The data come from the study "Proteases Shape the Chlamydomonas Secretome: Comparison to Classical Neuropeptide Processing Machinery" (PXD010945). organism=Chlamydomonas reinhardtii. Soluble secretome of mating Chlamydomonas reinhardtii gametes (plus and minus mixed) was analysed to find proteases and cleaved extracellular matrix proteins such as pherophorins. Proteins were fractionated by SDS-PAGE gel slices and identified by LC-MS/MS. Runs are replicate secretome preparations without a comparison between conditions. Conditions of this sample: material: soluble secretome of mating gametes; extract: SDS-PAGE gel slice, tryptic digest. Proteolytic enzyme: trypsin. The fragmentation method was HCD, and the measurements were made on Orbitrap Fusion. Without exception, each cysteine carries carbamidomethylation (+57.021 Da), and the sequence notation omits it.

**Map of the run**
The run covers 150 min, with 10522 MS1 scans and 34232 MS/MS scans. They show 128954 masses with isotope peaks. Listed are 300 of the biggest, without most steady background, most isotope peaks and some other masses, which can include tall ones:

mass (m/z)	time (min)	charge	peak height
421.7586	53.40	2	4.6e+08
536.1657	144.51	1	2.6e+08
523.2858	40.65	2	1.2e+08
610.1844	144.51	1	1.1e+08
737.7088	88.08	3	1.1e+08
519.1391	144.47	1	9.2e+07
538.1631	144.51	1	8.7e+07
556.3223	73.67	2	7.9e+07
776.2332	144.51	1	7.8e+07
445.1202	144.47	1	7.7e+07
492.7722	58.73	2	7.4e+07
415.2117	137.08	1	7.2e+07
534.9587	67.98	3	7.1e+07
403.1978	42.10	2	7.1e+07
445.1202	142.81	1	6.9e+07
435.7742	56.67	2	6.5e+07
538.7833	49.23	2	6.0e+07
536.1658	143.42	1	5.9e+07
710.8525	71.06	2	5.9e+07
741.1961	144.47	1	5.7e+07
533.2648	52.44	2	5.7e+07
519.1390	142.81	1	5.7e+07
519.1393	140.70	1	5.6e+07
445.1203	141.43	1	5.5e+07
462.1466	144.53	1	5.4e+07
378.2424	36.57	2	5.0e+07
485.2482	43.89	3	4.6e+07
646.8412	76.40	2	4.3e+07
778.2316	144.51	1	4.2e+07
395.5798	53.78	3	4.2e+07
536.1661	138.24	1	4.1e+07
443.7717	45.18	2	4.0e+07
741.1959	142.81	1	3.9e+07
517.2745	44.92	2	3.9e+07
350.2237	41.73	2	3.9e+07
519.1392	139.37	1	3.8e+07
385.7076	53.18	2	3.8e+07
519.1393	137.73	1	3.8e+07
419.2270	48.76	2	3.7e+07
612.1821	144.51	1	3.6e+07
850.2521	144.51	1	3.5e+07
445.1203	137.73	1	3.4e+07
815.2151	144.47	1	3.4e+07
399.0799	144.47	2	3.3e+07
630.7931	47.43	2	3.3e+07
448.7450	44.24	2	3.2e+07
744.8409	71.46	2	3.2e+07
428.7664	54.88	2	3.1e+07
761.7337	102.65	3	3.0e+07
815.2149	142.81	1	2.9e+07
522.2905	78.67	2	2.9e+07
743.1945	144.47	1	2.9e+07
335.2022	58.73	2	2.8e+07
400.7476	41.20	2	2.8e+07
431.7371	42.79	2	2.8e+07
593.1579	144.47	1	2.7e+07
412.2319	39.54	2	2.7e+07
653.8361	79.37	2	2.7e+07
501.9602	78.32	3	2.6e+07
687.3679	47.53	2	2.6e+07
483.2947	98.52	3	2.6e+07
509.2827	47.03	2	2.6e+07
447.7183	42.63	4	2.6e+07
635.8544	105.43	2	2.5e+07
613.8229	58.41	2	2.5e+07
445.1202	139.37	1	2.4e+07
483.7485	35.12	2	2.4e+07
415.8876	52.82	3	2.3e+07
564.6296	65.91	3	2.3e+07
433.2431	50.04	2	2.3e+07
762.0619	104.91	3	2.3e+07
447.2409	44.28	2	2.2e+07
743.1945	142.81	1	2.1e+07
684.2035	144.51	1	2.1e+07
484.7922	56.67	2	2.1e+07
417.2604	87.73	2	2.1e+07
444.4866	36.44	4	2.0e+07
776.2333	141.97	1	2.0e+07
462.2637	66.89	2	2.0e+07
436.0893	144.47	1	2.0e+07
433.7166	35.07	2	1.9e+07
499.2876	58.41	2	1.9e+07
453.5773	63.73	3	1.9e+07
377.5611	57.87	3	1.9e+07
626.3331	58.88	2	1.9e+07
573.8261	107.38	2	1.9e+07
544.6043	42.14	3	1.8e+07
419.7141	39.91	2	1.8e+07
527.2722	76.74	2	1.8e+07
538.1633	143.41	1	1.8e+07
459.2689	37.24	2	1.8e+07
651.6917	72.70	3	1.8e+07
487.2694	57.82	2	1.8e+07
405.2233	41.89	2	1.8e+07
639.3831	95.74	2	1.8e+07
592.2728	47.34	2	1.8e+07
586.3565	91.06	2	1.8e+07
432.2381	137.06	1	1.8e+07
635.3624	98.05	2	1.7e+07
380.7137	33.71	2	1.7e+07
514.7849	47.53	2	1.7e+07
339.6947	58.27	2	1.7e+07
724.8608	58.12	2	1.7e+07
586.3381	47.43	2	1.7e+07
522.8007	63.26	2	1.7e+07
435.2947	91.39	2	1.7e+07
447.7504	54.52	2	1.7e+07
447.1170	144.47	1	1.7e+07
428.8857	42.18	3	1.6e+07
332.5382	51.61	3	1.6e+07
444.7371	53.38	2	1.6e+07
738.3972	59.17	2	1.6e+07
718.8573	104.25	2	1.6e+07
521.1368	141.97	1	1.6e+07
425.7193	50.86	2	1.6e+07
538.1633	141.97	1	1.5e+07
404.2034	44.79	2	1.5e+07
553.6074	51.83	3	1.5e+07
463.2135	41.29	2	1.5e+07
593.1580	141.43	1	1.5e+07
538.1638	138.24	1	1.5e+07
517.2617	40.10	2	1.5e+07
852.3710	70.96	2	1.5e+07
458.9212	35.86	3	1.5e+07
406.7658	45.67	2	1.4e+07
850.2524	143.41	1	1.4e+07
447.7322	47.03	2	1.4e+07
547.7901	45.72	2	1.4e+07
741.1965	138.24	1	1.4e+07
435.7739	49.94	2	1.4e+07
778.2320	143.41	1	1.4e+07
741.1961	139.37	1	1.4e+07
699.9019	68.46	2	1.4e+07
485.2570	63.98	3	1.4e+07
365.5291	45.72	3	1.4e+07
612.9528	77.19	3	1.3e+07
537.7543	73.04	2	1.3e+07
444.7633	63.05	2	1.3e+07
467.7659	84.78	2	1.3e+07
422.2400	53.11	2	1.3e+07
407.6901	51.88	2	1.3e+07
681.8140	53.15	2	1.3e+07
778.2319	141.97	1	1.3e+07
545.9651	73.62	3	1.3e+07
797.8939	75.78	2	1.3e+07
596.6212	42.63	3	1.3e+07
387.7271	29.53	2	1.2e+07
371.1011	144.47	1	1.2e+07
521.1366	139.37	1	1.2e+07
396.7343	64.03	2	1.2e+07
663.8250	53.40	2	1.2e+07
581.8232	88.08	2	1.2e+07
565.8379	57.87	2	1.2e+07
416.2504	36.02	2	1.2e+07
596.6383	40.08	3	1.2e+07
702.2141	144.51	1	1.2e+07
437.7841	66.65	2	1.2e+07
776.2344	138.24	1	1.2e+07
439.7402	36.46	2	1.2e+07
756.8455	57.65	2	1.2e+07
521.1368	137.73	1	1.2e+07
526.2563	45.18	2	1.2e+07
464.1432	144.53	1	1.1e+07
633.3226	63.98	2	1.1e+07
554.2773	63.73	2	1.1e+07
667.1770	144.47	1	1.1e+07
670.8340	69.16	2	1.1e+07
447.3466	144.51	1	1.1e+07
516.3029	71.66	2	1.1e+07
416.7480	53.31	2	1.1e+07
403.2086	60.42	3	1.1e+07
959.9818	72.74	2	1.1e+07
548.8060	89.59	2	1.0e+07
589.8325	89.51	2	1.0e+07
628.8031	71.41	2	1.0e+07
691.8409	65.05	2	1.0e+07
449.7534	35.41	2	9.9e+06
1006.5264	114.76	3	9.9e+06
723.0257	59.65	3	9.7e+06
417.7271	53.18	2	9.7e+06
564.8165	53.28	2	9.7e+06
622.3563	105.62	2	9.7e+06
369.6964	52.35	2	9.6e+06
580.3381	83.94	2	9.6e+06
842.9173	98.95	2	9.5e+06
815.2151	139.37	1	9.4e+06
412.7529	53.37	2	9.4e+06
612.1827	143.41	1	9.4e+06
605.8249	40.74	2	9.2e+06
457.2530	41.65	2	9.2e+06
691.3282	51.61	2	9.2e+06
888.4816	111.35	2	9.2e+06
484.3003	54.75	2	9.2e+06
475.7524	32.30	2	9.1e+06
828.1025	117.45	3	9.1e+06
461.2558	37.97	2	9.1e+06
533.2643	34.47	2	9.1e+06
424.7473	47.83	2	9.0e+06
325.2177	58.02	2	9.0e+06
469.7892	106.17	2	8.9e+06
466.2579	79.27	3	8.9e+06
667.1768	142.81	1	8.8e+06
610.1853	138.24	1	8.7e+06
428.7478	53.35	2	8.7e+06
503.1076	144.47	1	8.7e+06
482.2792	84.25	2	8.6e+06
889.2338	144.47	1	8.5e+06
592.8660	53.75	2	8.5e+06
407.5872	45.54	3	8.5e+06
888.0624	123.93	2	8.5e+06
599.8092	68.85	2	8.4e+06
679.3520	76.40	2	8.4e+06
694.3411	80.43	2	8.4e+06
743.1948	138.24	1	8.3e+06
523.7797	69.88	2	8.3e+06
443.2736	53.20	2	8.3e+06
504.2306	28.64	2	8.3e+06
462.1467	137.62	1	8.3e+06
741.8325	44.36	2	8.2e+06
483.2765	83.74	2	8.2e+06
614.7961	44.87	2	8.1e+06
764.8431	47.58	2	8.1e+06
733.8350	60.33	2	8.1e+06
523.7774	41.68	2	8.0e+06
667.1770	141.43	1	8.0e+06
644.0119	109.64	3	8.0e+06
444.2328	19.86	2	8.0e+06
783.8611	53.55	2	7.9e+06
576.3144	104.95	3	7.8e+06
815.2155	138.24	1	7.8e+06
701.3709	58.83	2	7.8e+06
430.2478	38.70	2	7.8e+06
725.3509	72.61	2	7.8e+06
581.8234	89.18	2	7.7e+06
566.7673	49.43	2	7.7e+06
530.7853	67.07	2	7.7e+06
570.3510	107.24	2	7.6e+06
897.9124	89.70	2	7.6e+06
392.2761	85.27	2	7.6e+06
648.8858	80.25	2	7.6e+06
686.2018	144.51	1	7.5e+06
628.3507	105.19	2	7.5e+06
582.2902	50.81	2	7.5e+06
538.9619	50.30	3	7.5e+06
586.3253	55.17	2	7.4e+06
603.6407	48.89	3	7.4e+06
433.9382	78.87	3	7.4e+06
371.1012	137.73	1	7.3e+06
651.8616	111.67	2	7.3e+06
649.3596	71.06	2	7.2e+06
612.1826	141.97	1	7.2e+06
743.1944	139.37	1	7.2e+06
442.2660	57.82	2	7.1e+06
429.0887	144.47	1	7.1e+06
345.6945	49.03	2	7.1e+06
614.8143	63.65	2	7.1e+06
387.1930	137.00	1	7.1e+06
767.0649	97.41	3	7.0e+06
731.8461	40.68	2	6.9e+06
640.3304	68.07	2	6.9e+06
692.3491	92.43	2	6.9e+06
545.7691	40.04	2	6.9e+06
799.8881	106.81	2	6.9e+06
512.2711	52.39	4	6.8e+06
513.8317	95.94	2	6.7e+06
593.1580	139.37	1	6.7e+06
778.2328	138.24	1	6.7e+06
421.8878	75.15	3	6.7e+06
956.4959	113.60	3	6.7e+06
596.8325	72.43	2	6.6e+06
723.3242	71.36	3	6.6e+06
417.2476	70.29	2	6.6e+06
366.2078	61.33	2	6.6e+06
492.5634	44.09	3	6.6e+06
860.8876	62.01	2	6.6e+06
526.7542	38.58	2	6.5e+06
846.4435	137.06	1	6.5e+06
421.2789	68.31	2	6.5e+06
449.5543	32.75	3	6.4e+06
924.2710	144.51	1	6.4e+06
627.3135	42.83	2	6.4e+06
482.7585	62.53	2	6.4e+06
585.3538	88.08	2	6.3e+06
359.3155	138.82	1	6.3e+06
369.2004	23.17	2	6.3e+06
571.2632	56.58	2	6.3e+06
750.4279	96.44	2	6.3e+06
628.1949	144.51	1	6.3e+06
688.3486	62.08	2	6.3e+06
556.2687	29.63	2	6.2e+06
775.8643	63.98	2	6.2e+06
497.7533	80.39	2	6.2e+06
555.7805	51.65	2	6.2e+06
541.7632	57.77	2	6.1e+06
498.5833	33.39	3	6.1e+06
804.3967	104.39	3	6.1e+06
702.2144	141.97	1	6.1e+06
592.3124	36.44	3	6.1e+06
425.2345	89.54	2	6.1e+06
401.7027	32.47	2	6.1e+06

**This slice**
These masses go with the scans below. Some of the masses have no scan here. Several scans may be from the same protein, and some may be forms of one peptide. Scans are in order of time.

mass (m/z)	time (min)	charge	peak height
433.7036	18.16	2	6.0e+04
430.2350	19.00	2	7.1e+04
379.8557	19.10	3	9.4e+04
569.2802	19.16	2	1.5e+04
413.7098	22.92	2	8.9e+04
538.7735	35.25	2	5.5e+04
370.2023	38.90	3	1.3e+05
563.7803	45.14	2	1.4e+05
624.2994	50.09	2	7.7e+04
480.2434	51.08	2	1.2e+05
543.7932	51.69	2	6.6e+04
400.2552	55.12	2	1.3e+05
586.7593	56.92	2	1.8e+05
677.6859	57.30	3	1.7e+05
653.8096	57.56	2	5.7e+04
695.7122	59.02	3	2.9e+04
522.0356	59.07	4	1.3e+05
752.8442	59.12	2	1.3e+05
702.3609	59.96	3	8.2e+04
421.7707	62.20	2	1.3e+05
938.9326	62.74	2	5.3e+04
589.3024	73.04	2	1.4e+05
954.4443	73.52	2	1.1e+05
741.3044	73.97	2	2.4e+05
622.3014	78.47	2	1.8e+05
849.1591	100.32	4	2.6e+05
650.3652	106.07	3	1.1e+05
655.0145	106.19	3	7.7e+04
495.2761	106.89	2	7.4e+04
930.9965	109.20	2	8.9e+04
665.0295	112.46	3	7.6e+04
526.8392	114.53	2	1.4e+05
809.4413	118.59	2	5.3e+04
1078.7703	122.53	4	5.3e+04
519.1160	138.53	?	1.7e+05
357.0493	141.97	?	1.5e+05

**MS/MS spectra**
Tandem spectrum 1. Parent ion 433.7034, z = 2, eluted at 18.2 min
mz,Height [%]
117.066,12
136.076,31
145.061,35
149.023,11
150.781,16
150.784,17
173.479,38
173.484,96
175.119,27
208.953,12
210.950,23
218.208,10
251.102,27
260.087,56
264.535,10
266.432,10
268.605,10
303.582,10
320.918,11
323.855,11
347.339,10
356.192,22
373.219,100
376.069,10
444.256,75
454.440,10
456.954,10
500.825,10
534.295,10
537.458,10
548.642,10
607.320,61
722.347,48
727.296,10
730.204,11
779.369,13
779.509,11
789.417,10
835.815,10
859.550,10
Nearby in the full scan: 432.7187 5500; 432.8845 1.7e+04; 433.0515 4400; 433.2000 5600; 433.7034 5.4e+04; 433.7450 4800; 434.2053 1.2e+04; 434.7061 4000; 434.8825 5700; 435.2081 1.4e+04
Possible peptides:
#1 SGDYAPTR (high, 99%)
What each peak is: {"373.219": "y3", "444.256": "y4", "607.320": "y5", "260.087": "b3", "722.347": "y6", "145.061": "b2", "136.076": "Y immonium", "175.119": "y1", "356.192": "y3-17", "779.369": "y7", "117.066": "a2"}

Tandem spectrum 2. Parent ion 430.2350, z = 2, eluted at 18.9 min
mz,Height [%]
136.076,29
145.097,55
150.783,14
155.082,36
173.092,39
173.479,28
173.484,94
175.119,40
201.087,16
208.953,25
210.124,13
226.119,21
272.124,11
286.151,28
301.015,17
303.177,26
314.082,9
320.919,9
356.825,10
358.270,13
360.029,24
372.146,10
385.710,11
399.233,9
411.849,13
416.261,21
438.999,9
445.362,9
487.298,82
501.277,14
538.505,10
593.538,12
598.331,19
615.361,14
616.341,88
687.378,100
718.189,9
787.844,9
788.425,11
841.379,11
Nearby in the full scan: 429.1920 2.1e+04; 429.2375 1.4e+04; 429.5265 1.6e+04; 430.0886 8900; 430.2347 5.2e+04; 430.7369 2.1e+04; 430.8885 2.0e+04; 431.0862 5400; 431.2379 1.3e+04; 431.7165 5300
Possible peptides:
#1 ATAEAIQR (high, 99%)
What each peak is: {"687.378": "y6", "616.341": "y5", "487.298": "y4", "145.097": "a2", "175.119": "y1", "173.092": "b2", "155.082": "b2-18", "286.151": "y2-17", "303.177": "y2", "226.119": "b3-18", "416.261": "y3", "598.331": "y5-18", "201.087": "internal AE", "272.124": "internal AEA", "788.425": "y7", "385.710": "y7-18^2", "399.233": "y3-17"}

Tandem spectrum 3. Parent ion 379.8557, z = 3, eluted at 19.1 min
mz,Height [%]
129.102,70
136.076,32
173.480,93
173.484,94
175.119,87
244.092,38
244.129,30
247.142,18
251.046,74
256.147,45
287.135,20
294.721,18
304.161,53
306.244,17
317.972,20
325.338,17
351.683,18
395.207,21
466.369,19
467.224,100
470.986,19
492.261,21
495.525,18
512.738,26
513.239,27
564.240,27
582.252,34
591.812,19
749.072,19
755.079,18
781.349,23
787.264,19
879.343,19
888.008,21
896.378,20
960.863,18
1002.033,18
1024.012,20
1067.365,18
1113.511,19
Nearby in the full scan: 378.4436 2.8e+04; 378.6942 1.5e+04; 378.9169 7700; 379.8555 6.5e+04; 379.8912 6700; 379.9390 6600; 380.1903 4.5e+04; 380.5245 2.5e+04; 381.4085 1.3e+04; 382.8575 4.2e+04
Possible peptides:
#1 LKDQADYER (high, 99%)
What each peak is: {"467.224": "y3", "175.119": "y1", "304.161": "y2", "582.252": "y4", "136.076": "Y immonium", "513.239": "y8^2 13C", "564.240": "y4-18", "512.738": "y8^2", "781.349": "y6", "896.378": "y7", "287.135": "y2-17", "879.343": "y7-17"}

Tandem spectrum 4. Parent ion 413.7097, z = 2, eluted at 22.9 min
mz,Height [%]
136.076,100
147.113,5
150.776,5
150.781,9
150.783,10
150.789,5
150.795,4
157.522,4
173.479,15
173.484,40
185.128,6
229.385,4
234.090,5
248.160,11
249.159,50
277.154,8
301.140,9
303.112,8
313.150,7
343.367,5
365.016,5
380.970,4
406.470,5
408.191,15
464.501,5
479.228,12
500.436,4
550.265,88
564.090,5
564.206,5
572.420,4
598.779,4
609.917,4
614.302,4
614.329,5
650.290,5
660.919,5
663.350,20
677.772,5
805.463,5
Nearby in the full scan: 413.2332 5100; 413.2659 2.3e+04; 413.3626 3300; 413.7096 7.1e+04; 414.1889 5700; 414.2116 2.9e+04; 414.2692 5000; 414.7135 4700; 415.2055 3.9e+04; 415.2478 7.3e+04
Possible peptides:
#1 YLAACTK (high, 99%)
What each peak is: {"136.076": "Y immonium", "550.265": "y5", "249.159": "a2", "663.350": "y6", "408.191": "y3", "479.228": "y4", "248.160": "y2", "303.112": "internal AAC", "277.154": "b2", "185.128": "internal LA", "147.113": "y1"}

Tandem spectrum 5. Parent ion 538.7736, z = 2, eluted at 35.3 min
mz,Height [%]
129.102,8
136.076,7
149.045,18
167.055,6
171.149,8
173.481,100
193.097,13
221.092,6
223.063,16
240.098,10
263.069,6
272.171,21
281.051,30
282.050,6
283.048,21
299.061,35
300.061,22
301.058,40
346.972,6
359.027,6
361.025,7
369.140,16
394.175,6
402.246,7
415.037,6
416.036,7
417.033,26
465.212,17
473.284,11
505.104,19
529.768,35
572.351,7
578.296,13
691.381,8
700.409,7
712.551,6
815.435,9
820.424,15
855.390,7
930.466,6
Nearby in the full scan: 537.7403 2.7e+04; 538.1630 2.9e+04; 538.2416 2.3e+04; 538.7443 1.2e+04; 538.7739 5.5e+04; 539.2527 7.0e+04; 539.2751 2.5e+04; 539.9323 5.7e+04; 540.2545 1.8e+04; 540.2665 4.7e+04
Possible peptides:
#1 QQELIASCK (high, 99%)
What each peak is: {"529.768": "p-18^2", "465.212": "y4", "369.140": "b3-17", "820.424": "y7", "578.296": "y5", "240.098": "b2-17", "691.381": "y6", "129.102": "y1-18", "930.466": "y8-18", "394.175": "y3"}
Probably co-isolated: M[Oxidation]DDQVANIR (2+), giving b2 263.069, y3 402.246, y4 473.284, y5 572.351, y6 700.409, y7 815.435

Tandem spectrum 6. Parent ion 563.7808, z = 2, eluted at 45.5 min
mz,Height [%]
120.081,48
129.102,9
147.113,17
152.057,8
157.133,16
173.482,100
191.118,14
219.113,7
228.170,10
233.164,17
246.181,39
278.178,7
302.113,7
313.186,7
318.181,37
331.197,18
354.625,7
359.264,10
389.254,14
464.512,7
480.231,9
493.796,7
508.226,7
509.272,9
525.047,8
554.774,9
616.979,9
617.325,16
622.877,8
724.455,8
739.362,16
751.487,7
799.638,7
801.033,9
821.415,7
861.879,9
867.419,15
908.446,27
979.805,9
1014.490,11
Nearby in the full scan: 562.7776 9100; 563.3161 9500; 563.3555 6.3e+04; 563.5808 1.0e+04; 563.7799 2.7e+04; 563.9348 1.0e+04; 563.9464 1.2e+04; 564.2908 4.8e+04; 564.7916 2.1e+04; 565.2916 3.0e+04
Possible peptides:
#1 FASGFTGQPSK (high, 99%)
What each peak is: {"120.081": "F immonium", "908.446": "y9", "331.197": "y3", "147.113": "y1", "617.325": "y6", "191.118": "a2", "129.102": "y1-18", "554.774": "p-18^2", "821.415": "y8", "313.186": "y3-18", "219.113": "b2"}

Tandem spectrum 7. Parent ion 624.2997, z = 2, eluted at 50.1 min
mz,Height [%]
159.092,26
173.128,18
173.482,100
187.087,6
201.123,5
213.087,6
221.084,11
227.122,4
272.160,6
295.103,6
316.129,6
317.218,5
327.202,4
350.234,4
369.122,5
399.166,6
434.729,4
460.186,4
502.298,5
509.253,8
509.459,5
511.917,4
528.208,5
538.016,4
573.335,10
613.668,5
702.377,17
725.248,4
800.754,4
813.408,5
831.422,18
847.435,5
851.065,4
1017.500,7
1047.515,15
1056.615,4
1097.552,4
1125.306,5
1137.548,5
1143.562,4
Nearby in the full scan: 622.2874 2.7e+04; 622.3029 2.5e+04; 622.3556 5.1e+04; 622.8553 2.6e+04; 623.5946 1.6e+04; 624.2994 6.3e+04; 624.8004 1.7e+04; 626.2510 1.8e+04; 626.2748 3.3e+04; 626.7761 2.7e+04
Possible peptides:
#1 ETWEEANAAVK (high, 99%)
What each peak is: {"159.092": "W immonium", "831.422": "y8", "702.377": "y7", "573.335": "y6", "509.253": "y9^2", "1017.500": "y9", "213.087": "b2-18", "399.166": "b3-18", "502.298": "y5", "317.218": "y3", "813.408": "y8-18", "528.208": "b4-18"}

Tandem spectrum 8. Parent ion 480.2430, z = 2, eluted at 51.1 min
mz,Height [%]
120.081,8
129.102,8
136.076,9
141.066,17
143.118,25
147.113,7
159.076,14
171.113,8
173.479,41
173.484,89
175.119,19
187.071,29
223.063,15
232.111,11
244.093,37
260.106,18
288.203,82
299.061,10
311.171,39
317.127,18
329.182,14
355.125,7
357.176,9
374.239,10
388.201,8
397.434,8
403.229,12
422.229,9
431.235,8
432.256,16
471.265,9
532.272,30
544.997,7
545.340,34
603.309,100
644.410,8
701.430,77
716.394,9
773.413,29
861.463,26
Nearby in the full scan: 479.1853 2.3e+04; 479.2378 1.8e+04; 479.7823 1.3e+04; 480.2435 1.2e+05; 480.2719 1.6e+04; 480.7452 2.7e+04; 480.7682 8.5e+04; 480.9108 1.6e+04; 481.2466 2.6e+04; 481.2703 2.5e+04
Possible peptides:
#1 ADGLAEDLR (high, 99%)
What each peak is: {"603.309": "y5", "288.203": "y2", "244.093": "b3", "532.272": "y4", "187.071": "b2", "773.413": "y7", "175.119": "y1", "159.076": "a2", "329.182": "a4", "403.229": "y3", "357.176": "b4", "716.394": "y6"}
Probably co-isolated: VCGVLAVSR (2+), giving b2 260.106, b3 317.127, y4 432.256, y5 545.340, y6 644.410, y7 701.430, y8 861.463

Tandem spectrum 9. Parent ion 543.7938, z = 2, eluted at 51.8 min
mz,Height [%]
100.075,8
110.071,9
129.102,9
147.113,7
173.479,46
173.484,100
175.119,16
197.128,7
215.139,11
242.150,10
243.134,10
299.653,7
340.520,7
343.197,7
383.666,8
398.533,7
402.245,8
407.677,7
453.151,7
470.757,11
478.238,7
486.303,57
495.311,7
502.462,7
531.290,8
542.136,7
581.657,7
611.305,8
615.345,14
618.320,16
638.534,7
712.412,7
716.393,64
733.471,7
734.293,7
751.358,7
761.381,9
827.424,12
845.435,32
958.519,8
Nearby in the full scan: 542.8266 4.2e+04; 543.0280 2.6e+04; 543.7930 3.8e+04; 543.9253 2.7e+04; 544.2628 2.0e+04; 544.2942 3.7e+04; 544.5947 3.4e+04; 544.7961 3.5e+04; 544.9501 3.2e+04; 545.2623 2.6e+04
Possible peptides:
#1 GALETEPTLR (high, 99%)
What each peak is: {"716.393": "y6", "486.303": "y4", "845.435": "y7", "175.119": "y1", "615.345": "y5", "827.424": "y7-18", "470.757": "y8-18^2", "242.150": "b3", "958.519": "y8"}

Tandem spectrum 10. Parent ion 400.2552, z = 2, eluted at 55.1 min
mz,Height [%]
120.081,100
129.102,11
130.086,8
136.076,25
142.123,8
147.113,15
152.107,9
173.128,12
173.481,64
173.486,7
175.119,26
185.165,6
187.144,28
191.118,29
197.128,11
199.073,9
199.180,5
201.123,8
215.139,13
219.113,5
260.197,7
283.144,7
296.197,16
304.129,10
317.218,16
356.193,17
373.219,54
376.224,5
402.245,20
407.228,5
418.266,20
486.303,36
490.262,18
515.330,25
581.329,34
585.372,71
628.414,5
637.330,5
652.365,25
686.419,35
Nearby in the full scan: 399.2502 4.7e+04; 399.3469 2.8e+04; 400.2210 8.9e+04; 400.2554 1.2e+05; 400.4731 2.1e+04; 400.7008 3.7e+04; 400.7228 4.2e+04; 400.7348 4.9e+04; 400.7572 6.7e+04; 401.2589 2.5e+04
Possible peptides:
#1 LTVLPTR (high, 99%)
What each peak is: {"585.372": "y5", "373.219": "y3", "486.303": "y4", "686.419": "y6", "187.144": "a2", "175.119": "y1", "356.193": "y3-17", "296.197": "b3-18", "215.139": "b2", "197.128": "b2-18"}
Probably co-isolated: FAYTGLK (2+), giving y1 147.113, b2 219.113, y2 260.197, y3 317.218, y4 418.266, y5 581.329, y6 652.365

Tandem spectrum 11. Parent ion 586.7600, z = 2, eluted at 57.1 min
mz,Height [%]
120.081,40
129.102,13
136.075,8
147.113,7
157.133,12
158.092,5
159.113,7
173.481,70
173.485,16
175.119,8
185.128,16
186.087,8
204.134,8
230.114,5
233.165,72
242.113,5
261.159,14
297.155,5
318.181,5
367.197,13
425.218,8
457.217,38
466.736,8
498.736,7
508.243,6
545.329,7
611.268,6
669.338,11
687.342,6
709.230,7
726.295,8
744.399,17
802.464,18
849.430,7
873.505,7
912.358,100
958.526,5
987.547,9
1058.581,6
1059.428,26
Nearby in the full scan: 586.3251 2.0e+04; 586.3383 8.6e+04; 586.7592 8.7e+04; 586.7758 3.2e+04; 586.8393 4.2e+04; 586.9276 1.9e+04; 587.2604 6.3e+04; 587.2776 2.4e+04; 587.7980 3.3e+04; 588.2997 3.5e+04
Possible peptides:
#1 LFGEDDEYGK (high, 99%)
What each peak is: {"912.358": "y8", "233.165": "a2", "120.081": "F immonium", "1059.428": "y9", "261.159": "b2", "129.102": "y1-18", "367.197": "y3", "726.295": "y6", "204.134": "y2", "136.075": "Y immonium", "147.113": "y1", "611.268": "y5", "318.181": "b3"}
Probably co-isolated: IANAGTVVVEAK (2+), giving b2 185.128, y5 545.329, y8 802.464, y9 873.505, y10 987.547, y11 1058.581

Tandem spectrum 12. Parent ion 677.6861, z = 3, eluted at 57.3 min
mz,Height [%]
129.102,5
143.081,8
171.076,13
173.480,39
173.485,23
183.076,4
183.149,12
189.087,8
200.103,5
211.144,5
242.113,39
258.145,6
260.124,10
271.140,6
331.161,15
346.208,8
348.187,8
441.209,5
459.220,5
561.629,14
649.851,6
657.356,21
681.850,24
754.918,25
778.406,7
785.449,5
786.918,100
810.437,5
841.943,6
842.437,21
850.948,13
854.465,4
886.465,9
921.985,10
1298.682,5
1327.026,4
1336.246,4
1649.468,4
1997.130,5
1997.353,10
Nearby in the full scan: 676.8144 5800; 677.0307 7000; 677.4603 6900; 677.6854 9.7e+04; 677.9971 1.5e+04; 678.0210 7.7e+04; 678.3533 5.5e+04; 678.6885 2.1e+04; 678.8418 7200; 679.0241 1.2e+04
Possible peptides:
#1 STAAQPISTM[Oxidation]ELKPDVAQK (fairly high, 90%)
What each peak is: {"786.918": "y14^2", "242.113": "b3-18", "754.918": "y14-64^2", "681.850": "y12^2", "842.437": "y15-17^2", "657.356": "y6", "331.161": "b4", "171.076": "b2-18", "850.948": "y15^2", "183.149": "internal PI-28", "921.985": "y17^2", "260.124": "b3", "886.465": "y16^2", "143.081": "internal AA", "189.087": "b2", "346.208": "y3", "778.406": "y14-17^2", "649.851": "y12-64^2", "258.145": "y2-17", "271.140": "internal AAQ", "841.943": "y15-18^2", "200.103": "internal AQ", "459.220": "b5", "441.209": "b5-18", "211.144": "internal PI", "129.102": "y1-18", "785.449": "y7", "854.465": "y16-64^2"}

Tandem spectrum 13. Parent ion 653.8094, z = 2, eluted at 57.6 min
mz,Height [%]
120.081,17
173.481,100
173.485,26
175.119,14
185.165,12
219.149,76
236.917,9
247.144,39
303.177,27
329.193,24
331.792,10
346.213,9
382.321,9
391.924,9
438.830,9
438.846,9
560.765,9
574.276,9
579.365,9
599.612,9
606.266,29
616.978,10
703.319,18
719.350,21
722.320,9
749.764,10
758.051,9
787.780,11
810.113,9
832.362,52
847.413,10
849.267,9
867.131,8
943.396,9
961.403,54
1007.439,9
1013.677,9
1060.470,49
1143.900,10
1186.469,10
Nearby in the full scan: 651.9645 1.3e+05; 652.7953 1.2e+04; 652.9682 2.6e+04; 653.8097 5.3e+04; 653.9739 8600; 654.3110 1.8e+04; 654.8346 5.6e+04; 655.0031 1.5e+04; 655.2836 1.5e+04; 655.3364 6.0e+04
Possible peptides:
#1 VFVEEENMPGR (high, 99%)
What each peak is: {"219.149": "a2", "961.403": "y8", "832.362": "y7", "1060.470": "y9", "247.144": "b2", "329.193": "y3", "703.319": "y6", "120.081": "F immonium", "175.119": "y1", "346.213": "b3", "943.396": "y8-18", "574.276": "y5"}

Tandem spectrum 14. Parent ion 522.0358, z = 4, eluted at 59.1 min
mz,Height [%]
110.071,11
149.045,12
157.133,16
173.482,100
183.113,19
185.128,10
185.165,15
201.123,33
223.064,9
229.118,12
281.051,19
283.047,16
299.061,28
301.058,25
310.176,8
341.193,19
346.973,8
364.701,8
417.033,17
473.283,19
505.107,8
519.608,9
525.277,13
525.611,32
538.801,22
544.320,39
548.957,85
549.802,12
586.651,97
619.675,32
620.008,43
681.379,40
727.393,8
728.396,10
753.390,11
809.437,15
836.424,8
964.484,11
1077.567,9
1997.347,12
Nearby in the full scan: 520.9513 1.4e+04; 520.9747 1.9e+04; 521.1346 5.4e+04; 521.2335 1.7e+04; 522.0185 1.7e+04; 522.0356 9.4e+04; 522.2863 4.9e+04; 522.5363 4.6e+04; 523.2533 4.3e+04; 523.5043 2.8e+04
Possible peptides:
#1 EVVLAERPDAPVQHAANIR (high, 99%)
What each peak is: {"586.651": "y16^3", "548.957": "y15^3", "620.008": "y17^3 13C", "681.379": "y6", "544.320": "y5", "201.123": "a2", "619.675": "y17^3", "538.801": "y10^2", "473.283": "y4", "341.193": "y6^2", "157.133": "internal LA-28", "809.437": "y7", "525.277": "y14^3", "229.118": "b2", "110.071": "H immonium", "185.128": "internal LA", "310.176": "b3-18"}

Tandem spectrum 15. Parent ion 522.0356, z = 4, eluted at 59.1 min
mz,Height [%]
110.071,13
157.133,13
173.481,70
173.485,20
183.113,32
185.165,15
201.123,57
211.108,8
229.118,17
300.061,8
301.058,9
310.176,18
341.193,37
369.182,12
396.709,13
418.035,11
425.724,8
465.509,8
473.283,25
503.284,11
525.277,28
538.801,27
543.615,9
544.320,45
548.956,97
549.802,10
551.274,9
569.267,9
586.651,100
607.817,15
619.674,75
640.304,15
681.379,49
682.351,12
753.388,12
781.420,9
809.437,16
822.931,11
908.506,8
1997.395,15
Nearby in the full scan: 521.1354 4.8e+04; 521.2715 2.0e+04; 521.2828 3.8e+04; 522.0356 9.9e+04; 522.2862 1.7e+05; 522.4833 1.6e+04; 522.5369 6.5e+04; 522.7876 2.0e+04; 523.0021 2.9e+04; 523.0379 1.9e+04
Same precursor as scan 14 and at about the same time. The peaks in common include that scan's y6, y6^2, y7, y10^2, y14^3, y15^3, y16^3 and y17^3.
Possible peptides:
#1 EVVLAERPDAPVQHAANIR (high, 99%)
What each peak is: {"586.651": "y16^3", "548.956": "y15^3", "619.674": "y17^3", "201.123": "a2", "681.379": "y6", "544.320": "y5", "341.193": "y6^2", "525.277": "y14^3", "538.801": "y10^2", "473.283": "y4", "310.176": "b3-18", "229.118": "b2", "809.437": "y7", "110.071": "H immonium", "396.709": "y7-17^2", "822.931": "y15^2", "503.284": "y9^2", "211.108": "b2-18", "908.506": "y8"}

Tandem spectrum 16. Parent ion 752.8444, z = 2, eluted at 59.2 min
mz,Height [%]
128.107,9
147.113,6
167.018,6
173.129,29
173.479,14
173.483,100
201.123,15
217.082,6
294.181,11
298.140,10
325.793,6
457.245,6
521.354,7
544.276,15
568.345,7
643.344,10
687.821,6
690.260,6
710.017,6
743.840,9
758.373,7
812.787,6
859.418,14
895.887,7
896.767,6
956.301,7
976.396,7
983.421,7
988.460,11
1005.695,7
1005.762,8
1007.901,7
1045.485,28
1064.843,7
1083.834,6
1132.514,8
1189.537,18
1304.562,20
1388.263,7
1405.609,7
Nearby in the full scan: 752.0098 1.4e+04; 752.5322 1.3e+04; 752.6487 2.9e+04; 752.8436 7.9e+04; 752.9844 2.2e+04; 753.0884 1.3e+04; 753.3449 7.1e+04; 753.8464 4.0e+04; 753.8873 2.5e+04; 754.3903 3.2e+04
Possible peptides:
#1 VTDGSGETDVSYFK (high, 99%)
What each peak is: {"173.129": "a2", "1045.485": "y9", "1304.562": "y12", "1189.537": "y11", "544.276": "y4", "201.123": "b2", "859.418": "y7", "294.181": "y2", "988.460": "y8", "643.344": "y5", "298.140": "b3-18", "743.840": "p-18^2", "1132.514": "y10", "1405.609": "y13", "758.373": "y6", "147.113": "y1", "457.245": "y3", "217.082": "internal TD"}

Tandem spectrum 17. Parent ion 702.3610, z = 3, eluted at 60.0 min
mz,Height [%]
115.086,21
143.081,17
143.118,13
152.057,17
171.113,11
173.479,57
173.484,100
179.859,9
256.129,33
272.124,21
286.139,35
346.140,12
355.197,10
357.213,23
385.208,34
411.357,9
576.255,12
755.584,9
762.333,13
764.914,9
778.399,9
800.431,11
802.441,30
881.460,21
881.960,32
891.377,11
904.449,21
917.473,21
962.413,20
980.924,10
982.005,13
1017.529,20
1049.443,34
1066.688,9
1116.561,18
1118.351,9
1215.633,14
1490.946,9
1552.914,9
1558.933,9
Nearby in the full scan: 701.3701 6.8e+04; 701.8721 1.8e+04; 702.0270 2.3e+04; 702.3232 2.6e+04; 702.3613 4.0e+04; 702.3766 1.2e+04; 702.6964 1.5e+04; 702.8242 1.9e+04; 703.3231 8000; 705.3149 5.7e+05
Possible peptides: no confident match

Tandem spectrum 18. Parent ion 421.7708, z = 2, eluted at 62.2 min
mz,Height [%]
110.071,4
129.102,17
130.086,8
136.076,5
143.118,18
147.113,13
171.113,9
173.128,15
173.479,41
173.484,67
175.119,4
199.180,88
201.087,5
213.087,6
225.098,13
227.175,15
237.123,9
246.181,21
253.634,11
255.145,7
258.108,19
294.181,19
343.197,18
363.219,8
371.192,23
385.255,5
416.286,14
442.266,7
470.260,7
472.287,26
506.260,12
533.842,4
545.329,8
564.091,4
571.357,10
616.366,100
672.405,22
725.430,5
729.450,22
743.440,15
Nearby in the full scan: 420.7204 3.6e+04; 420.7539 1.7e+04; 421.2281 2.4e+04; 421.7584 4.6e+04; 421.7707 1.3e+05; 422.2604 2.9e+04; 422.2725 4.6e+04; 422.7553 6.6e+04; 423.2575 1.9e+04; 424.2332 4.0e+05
Possible peptides:
#1 LIAEGLVK (high, 99%)
What each peak is: {"616.366": "y6", "199.180": "a2", "371.192": "internal IAEG", "729.450": "y7", "246.181": "y2", "258.108": "internal AEG", "129.102": "y1-18", "227.175": "b2", "416.286": "y4", "147.113": "y1", "545.329": "y5", "130.086": "y1-17"}

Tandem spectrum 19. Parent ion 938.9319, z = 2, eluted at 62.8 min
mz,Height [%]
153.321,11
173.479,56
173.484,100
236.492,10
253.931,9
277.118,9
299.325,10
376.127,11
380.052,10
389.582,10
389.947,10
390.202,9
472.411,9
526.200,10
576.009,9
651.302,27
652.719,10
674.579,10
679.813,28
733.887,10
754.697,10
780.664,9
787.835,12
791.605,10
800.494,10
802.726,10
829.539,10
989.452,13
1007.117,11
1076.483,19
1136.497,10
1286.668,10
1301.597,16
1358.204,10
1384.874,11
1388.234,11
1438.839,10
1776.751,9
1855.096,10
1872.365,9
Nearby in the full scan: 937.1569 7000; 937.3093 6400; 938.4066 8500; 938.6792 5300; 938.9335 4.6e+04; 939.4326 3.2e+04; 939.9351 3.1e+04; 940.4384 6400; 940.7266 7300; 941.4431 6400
Possible peptides:
#1 EFLEGPGASGGEVGADGEAK (fairly high, 90%)
What each peak is: {"679.813": "y16^2", "651.302": "y15^2", "1076.483": "y12", "1301.597": "y15", "989.452": "y11", "277.118": "b2", "390.202": "b3"}

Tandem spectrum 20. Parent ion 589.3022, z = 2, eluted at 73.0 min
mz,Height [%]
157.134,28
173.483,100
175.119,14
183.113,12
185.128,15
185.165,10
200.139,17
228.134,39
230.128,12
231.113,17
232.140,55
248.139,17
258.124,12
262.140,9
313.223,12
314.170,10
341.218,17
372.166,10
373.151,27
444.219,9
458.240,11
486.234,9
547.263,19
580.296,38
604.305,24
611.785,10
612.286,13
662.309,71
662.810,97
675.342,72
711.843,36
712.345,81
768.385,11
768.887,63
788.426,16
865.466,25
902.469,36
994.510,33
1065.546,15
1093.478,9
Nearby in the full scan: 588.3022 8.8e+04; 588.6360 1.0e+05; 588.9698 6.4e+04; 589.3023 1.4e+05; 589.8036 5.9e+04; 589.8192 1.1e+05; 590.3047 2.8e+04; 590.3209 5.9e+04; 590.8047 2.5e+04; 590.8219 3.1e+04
Possible peptides:
#1 QFNIASLNDR (high, 99%)
What each peak is: {"675.342": "y6", "580.296": "p-18^2", "902.469": "y8", "373.151": "b3-17", "604.305": "y5", "248.139": "a2", "788.426": "y7", "175.119": "y1", "258.124": "b2-18", "372.166": "b3-18", "486.234": "b4-17"}
Probably co-isolated: LAEYEVLVDK (2+), giving b2 185.128, y2 262.140, b3 314.170, y7 865.466, y8 994.510, y9 1065.546

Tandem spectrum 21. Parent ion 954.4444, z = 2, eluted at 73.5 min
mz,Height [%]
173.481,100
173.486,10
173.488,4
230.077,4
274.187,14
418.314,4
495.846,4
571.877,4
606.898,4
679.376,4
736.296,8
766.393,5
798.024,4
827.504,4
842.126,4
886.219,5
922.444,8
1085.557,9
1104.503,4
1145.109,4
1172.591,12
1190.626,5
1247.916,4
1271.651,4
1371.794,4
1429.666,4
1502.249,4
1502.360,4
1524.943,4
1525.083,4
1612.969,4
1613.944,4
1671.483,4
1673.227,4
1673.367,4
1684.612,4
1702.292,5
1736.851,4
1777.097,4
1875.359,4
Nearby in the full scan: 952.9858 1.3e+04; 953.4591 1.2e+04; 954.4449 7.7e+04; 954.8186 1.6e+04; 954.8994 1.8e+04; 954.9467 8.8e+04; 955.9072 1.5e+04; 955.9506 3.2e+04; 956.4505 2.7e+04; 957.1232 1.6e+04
Possible peptides:
#1 GGDM[Oxidation]PYVSPDGNTIVDVR (fairly high, 90%)
What each peak is: {"274.187": "y2", "1172.591": "y11", "1085.557": "y10", "922.444": "p-64^2", "736.296": "b7", "766.393": "y14^2", "230.077": "b3", "1271.651": "y12"}

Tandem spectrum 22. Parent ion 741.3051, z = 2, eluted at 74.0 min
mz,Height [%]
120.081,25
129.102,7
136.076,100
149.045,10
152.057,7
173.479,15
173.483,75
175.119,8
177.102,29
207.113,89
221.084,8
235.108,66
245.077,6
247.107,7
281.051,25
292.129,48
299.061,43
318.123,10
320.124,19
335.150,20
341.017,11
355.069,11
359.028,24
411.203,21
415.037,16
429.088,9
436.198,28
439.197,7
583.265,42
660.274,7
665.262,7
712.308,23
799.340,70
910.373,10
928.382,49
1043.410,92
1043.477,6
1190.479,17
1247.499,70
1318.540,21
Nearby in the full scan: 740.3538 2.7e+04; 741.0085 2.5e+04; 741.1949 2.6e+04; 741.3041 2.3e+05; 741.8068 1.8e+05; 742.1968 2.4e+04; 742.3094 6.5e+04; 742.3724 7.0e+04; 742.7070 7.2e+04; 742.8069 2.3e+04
Possible peptides:
#1 YAGFDESEFTCR (high, 99%)
What each peak is: {"136.076": "Y immonium", "1043.410": "y8", "207.113": "a2", "1247.499": "y10", "799.340": "y6", "235.108": "b2", "928.382": "y7", "292.129": "b3", "583.265": "y4", "436.198": "y3", "120.081": "F immonium", "712.308": "y5", "411.203": "a4", "1318.540": "y11", "335.150": "y2", "320.124": "internal GFD", "1190.479": "y9", "910.373": "y7-18", "318.123": "y2-17", "175.119": "y1", "439.197": "b4", "665.262": "b6-18", "245.077": "internal DE"}

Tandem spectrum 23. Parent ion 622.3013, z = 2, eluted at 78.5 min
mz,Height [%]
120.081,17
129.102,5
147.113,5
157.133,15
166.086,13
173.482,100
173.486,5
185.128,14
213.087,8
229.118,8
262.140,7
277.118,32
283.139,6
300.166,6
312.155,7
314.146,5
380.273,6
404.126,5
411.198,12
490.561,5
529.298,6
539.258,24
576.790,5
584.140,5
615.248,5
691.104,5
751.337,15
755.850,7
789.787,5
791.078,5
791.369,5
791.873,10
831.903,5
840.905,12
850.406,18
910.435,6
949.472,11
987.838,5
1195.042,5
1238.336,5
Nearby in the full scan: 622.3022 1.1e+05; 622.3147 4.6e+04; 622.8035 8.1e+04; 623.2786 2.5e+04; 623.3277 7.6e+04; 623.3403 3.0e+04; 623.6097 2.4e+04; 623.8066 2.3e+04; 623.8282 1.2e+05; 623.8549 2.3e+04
Possible peptides:
#1 PGQQQPDVVEF (high, 99%)
What each peak is: {"277.118": "y2-18", "539.258": "b5", "850.406": "b8", "120.081": "F immonium", "751.337": "b7", "166.086": "y1", "411.198": "b4", "949.472": "b9", "312.155": "internal PDV", "283.139": "b3", "314.146": "internal GQQ"}

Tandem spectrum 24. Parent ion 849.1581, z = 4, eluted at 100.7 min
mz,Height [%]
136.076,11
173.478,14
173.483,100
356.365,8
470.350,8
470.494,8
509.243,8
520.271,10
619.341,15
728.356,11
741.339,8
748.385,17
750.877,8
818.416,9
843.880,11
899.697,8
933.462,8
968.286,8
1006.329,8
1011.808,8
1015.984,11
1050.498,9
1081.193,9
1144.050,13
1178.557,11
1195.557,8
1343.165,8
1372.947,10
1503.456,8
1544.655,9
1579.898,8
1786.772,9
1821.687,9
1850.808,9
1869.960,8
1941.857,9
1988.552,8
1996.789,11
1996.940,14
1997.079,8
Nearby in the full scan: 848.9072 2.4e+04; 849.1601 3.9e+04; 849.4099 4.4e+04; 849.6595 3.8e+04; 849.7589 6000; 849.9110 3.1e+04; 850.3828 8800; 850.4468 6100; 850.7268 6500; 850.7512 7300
Possible peptides: none found
Several fragments fit a peptide of similar m/z: KDIENQYETQITQIEHEVSSSGQEVQSSAK (4+), giving y5 520.271, y6 619.341, b6 728.356, y7 748.385, y9 933.462

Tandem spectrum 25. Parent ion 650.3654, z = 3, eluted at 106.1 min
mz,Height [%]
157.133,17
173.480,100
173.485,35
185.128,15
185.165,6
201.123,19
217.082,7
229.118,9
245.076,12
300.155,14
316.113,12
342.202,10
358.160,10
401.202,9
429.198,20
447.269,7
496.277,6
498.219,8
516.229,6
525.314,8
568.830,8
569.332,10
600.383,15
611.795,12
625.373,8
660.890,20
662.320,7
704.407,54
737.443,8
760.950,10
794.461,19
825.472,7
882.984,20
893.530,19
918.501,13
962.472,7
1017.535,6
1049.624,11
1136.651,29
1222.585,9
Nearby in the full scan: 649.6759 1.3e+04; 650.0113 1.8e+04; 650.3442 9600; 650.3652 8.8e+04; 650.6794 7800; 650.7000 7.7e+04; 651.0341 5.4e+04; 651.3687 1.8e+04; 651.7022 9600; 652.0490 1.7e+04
Possible peptides:
#1 IADEISAISGVVGHGLVVGR (high, 99%)
What each peak is: {"704.407": "y15^2", "1136.651": "y12", "429.198": "b4", "882.984": "y18^2", "660.890": "y14^2", "201.123": "internal IS", "893.530": "y9", "794.461": "y8", "157.133": "a2", "600.383": "y6", "185.128": "b2", "300.155": "b3", "918.501": "y19^2", "316.113": "internal ADE", "245.076": "internal DE", "1049.624": "y11", "760.950": "y16^2", "569.332": "y12^2 13C", "358.160": "internal DEI", "401.202": "a4", "568.830": "y12^2", "525.314": "y11^2", "625.373": "y13^2", "737.443": "y7", "447.269": "y9^2", "217.082": "internal DE-28", "825.472": "y17^2"}

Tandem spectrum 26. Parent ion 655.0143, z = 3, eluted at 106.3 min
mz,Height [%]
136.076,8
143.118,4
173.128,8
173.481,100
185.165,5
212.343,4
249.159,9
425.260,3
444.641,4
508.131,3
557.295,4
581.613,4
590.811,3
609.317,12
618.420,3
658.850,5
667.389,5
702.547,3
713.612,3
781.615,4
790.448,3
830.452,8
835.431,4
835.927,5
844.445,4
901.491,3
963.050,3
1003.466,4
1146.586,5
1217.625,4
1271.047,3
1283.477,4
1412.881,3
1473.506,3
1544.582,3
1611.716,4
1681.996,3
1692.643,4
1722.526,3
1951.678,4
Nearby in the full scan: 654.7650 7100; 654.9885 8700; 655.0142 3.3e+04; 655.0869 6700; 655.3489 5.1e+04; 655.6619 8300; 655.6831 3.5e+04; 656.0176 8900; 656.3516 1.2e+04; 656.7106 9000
Possible peptides:
#1 LYQELVAGSTAYLEHLR (fairly high, 90%)
What each peak is: {"609.317": "y11^2", "249.159": "a2", "136.076": "Y immonium", "830.452": "y6", "1146.586": "y10", "658.850": "y12^2", "835.927": "y15-17^2 13C", "667.389": "y5", "835.431": "y15-17^2", "1217.625": "y11", "425.260": "y3", "901.491": "y7"}

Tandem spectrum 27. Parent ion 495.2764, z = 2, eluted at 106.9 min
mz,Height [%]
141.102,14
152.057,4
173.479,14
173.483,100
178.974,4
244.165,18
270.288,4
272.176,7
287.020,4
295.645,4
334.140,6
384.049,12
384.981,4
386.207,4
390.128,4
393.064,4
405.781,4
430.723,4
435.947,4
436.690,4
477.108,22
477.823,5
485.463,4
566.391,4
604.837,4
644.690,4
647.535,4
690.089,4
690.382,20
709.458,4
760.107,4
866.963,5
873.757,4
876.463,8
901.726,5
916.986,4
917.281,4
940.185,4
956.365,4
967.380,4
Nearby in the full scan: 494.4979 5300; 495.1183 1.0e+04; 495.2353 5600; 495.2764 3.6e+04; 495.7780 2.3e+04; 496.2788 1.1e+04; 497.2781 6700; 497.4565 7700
Possible peptides:
#1 LWGFELPK (fairly high, 90%)
What each peak is: {"690.382": "y6", "244.165": "y2", "876.463": "y7", "272.176": "a2"}

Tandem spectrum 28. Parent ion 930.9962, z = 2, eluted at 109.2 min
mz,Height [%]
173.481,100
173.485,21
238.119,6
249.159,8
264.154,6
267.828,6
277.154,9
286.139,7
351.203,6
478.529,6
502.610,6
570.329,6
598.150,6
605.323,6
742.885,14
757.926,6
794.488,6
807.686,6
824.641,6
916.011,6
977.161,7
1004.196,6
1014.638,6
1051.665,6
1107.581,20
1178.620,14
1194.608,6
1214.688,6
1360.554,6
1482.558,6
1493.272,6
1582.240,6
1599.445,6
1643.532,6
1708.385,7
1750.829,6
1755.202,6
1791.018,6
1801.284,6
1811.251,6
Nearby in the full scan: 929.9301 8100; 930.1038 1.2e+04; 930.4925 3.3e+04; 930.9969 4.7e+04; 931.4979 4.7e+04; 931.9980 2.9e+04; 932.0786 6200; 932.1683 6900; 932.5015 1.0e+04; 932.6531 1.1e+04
Possible peptides:
#1 GEVLGQVAPGFAADVVGFK (low, 60%)
What each peak is: {"1107.581": "y11", "1178.620": "y12", "277.154": "y2-17", "286.139": "b3", "351.203": "y3"}

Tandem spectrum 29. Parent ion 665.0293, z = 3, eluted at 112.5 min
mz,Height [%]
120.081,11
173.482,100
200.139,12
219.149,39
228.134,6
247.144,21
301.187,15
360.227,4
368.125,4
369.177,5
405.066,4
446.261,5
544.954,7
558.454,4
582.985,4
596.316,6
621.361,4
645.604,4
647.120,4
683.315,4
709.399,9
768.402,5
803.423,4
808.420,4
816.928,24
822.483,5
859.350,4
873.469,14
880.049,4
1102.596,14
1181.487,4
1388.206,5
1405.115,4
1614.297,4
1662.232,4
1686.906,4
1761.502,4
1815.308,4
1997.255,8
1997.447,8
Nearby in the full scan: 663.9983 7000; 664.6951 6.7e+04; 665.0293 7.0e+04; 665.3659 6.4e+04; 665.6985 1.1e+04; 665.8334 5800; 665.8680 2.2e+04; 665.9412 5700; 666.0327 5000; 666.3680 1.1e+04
Possible peptides:
#1 FVLPAAEWQQLLASHPGK with an M+1 precursor (fairly high, 90%)
What each peak is: {"219.149": "a2", "816.928": "y15^2", "247.144": "b2", "301.187": "y3", "873.469": "y16^2", "120.081": "F immonium", "709.399": "y7", "544.954": "y15^3", "596.316": "y6", "369.177": "internal PAAE", "822.483": "y8", "768.402": "y14^2", "683.315": "internal PAAEWQ", "360.227": "b3", "808.420": "y15-17^2"}

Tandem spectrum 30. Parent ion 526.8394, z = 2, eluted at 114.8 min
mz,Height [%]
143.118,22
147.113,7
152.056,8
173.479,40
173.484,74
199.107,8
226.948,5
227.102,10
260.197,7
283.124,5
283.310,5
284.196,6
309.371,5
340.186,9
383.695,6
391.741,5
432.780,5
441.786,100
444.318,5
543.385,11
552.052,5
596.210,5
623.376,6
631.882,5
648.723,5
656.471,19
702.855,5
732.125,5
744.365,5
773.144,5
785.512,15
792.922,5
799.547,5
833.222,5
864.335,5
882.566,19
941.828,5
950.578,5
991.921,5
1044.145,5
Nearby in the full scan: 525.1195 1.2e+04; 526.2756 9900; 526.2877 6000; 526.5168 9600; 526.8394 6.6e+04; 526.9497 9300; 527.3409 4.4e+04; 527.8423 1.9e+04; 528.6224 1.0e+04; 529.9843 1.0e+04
Possible peptides:
#1 GIPELVALLK (high, 99%)
What each peak is: {"441.786": "y8^2", "143.118": "a2", "882.566": "y8", "656.471": "y6", "785.512": "y7", "543.385": "y5", "227.102": "internal PE", "340.186": "internal IPE", "199.107": "internal PE-28", "260.197": "y2", "147.113": "y1", "623.376": "internal PELVAL", "284.196": "internal LVA", "444.318": "y4", "432.780": "y8-18^2"}

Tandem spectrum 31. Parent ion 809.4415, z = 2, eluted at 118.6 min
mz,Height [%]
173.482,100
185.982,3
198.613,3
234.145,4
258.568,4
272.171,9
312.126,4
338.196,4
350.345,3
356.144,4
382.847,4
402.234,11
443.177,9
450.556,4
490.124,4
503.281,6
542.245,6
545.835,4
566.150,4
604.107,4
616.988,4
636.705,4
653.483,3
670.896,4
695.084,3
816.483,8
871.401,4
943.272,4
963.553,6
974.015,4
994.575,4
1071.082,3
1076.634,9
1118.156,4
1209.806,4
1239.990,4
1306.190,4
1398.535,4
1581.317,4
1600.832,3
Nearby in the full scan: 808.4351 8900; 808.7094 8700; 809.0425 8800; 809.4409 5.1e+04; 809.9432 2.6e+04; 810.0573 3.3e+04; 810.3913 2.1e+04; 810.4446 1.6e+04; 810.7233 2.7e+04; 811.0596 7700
Possible peptides:
#1 SPEEVLFSLITPASK (high, 99%)
What each peak is: {"402.234": "y4", "1076.634": "y10", "443.177": "b4", "816.483": "y8", "963.553": "y9", "542.245": "b5", "503.281": "y5", "356.144": "internal PEE", "234.145": "y2"}

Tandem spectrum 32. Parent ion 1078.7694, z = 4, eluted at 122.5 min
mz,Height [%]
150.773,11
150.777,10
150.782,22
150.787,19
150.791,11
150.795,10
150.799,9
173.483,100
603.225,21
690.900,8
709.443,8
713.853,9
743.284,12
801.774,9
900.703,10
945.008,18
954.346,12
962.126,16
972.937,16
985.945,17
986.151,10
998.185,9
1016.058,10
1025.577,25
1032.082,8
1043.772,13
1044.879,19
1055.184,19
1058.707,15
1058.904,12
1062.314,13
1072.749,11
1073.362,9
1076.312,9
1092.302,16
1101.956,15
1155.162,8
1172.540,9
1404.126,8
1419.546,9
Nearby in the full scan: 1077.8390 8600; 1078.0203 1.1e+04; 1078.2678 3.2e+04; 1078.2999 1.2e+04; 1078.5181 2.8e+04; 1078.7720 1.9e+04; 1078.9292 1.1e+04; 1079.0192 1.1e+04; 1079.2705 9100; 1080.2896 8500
Possible peptides: none found

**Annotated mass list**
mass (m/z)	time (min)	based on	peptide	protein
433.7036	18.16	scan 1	SGDYAPTR	26S proteasome non-ATPase regulatory subunit 4 homolog (A0A2K3CTP8)
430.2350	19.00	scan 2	ATAEAIQR	Uncharacterized protein (A8IR01)
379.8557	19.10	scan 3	LKDQADYER	Uncharacterized protein (A8J246)
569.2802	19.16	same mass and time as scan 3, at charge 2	LKDQADYER	Uncharacterized protein (A8J246)
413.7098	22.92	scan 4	YLAACTK	ATP-dependent Clp protease proteolytic subunit (A8IXD6)
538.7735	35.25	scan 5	QQELIASCK	sulfate adenylyltransferase (A8I3V3)
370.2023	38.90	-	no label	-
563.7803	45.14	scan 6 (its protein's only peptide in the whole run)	FASGFTGQPSK	Uncharacterized protein (A0A2K3E3N2) (rests on one peptide)
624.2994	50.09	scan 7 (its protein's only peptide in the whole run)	ETWEEANAAVK	Uncharacterized protein (A8J286) (rests on one peptide)
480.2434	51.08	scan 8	ADGLAEDLR	Uncharacterized protein (A8J246)
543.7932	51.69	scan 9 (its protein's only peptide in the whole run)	GALETEPTLR	NDA5 (rests on one peptide)
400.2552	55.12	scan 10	LTVLPTR	CMP/dCMP-type deaminase domain-containing protein (A0A2K3CZM2)
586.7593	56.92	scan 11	LFGEDDEYGK	ribose-5-phosphate isomerase (A8I668)
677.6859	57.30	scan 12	STAAQPISTM[Oxidation]ELKPDVAQK	phosphoserine phosphatase (A0A2K3DTK0)
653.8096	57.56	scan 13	VFVEEENMPGR	Uncharacterized protein (A8IR01)
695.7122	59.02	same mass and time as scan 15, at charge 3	EVVLAERPDAPVQHAANIR	CMP/dCMP-type deaminase domain-containing protein (A0A2K3CZM2)
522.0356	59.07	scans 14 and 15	EVVLAERPDAPVQHAANIR	CMP/dCMP-type deaminase domain-containing protein (A0A2K3CZM2)
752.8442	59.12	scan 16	VTDGSGETDVSYFK	Uncharacterized protein (A0A2K3DB95)
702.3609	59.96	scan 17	no label	-
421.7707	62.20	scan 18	LIAEGLVK	Pre-rRNA-processing protein TSR2 (A0A2K3D9I7)
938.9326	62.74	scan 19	EFLEGPGASGGEVGADGEAK	Uncharacterized protein (A8IR01)
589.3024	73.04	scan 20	QFNIASLNDR	Uncharacterized protein (A8IR01)
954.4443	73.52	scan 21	GGDM[Oxidation]PYVSPDGNTIVDVR	ribose-5-phosphate isomerase (A8I668)
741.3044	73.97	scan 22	YAGFDESEFTCR	phosphoserine phosphatase (A0A2K3DTK0)
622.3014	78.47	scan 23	PGQQQPDVVEF	ribose-5-phosphate isomerase (A8I668)
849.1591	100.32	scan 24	no label	-
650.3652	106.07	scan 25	IADEISAISGVVGHGLVVGR	ribose-5-phosphate isomerase (A8I668)
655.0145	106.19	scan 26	LYQELVAGSTAYLEHLR	Pre-rRNA-processing protein TSR2 (A0A2K3D9I7)
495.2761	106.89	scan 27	LWGFELPK	sulfate adenylyltransferase (A8I3V3)
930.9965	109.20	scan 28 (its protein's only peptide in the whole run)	GEVLGQVAPGFAADVVGFK (uncertain)	Amidohydrolase-related domain-containing protein (A8J3T4), if the peptide is right (rests on one peptide)
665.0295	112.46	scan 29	FVLPAAEWQQLLASHPGK with an M+1 precursor	CMP/dCMP-type deaminase domain-containing protein (A0A2K3CZM2)
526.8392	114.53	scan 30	GIPELVALLK	phosphoserine phosphatase (A0A2K3DTK0)
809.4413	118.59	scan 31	SPEEVLFSLITPASK	CMP/dCMP-type deaminase domain-containing protein (A0A2K3CZM2)
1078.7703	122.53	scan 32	no label	-
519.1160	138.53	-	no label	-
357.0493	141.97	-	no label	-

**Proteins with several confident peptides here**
- Scans 2, 13, 19 and 20: 4 peptides of Uncharacterized protein (CHLRE_17g739550v5, A8IR01). These scans cover residues 108-115, 189-198, 296-306 and 328-347 of its 371 residues.
- Scans 3 and 8: 2 peptides of Uncharacterized protein (CHLRE_06g282900v5, A8J246). These scans cover residues 19-27 and 30-38 of its 335 residues.
- Scans 5 and 27: 2 peptides of sulfate adenylyltransferase (CHLRE_02g107450v5, A8I3V3). These scans cover residues 65-73 and 197-204 of its 429 residues.
- Scans 10, 14, 15, 29 and 31: 4 peptides of CMP/dCMP-type deaminase domain-containing protein (CHLRE_13g570550v5, A0A2K3CZM2). These scans cover residues 40-72, 292-310 and 322-328 of its 330 residues.
- Scans 11, 21, 23 and 25: 4 peptides of ribose-5-phosphate isomerase (CHLRE_07g314600v5, A8I668). These scans cover residues 219-236, 243-272 and 281-291 of its 291 residues.
- Scans 12, 22 and 30: 3 peptides of phosphoserine phosphatase (CHLRE_04g217955v5, A0A2K3DTK0). These scans cover residues 3-21, 101-110 and 154-165 of its 245 residues.
- Scans 18 and 26: 2 peptides of Pre-rRNA-processing protein TSR2 (CHLRE_10g426250v5, A0A2K3D9I7). These scans cover residues 102-126 of its 216 residues.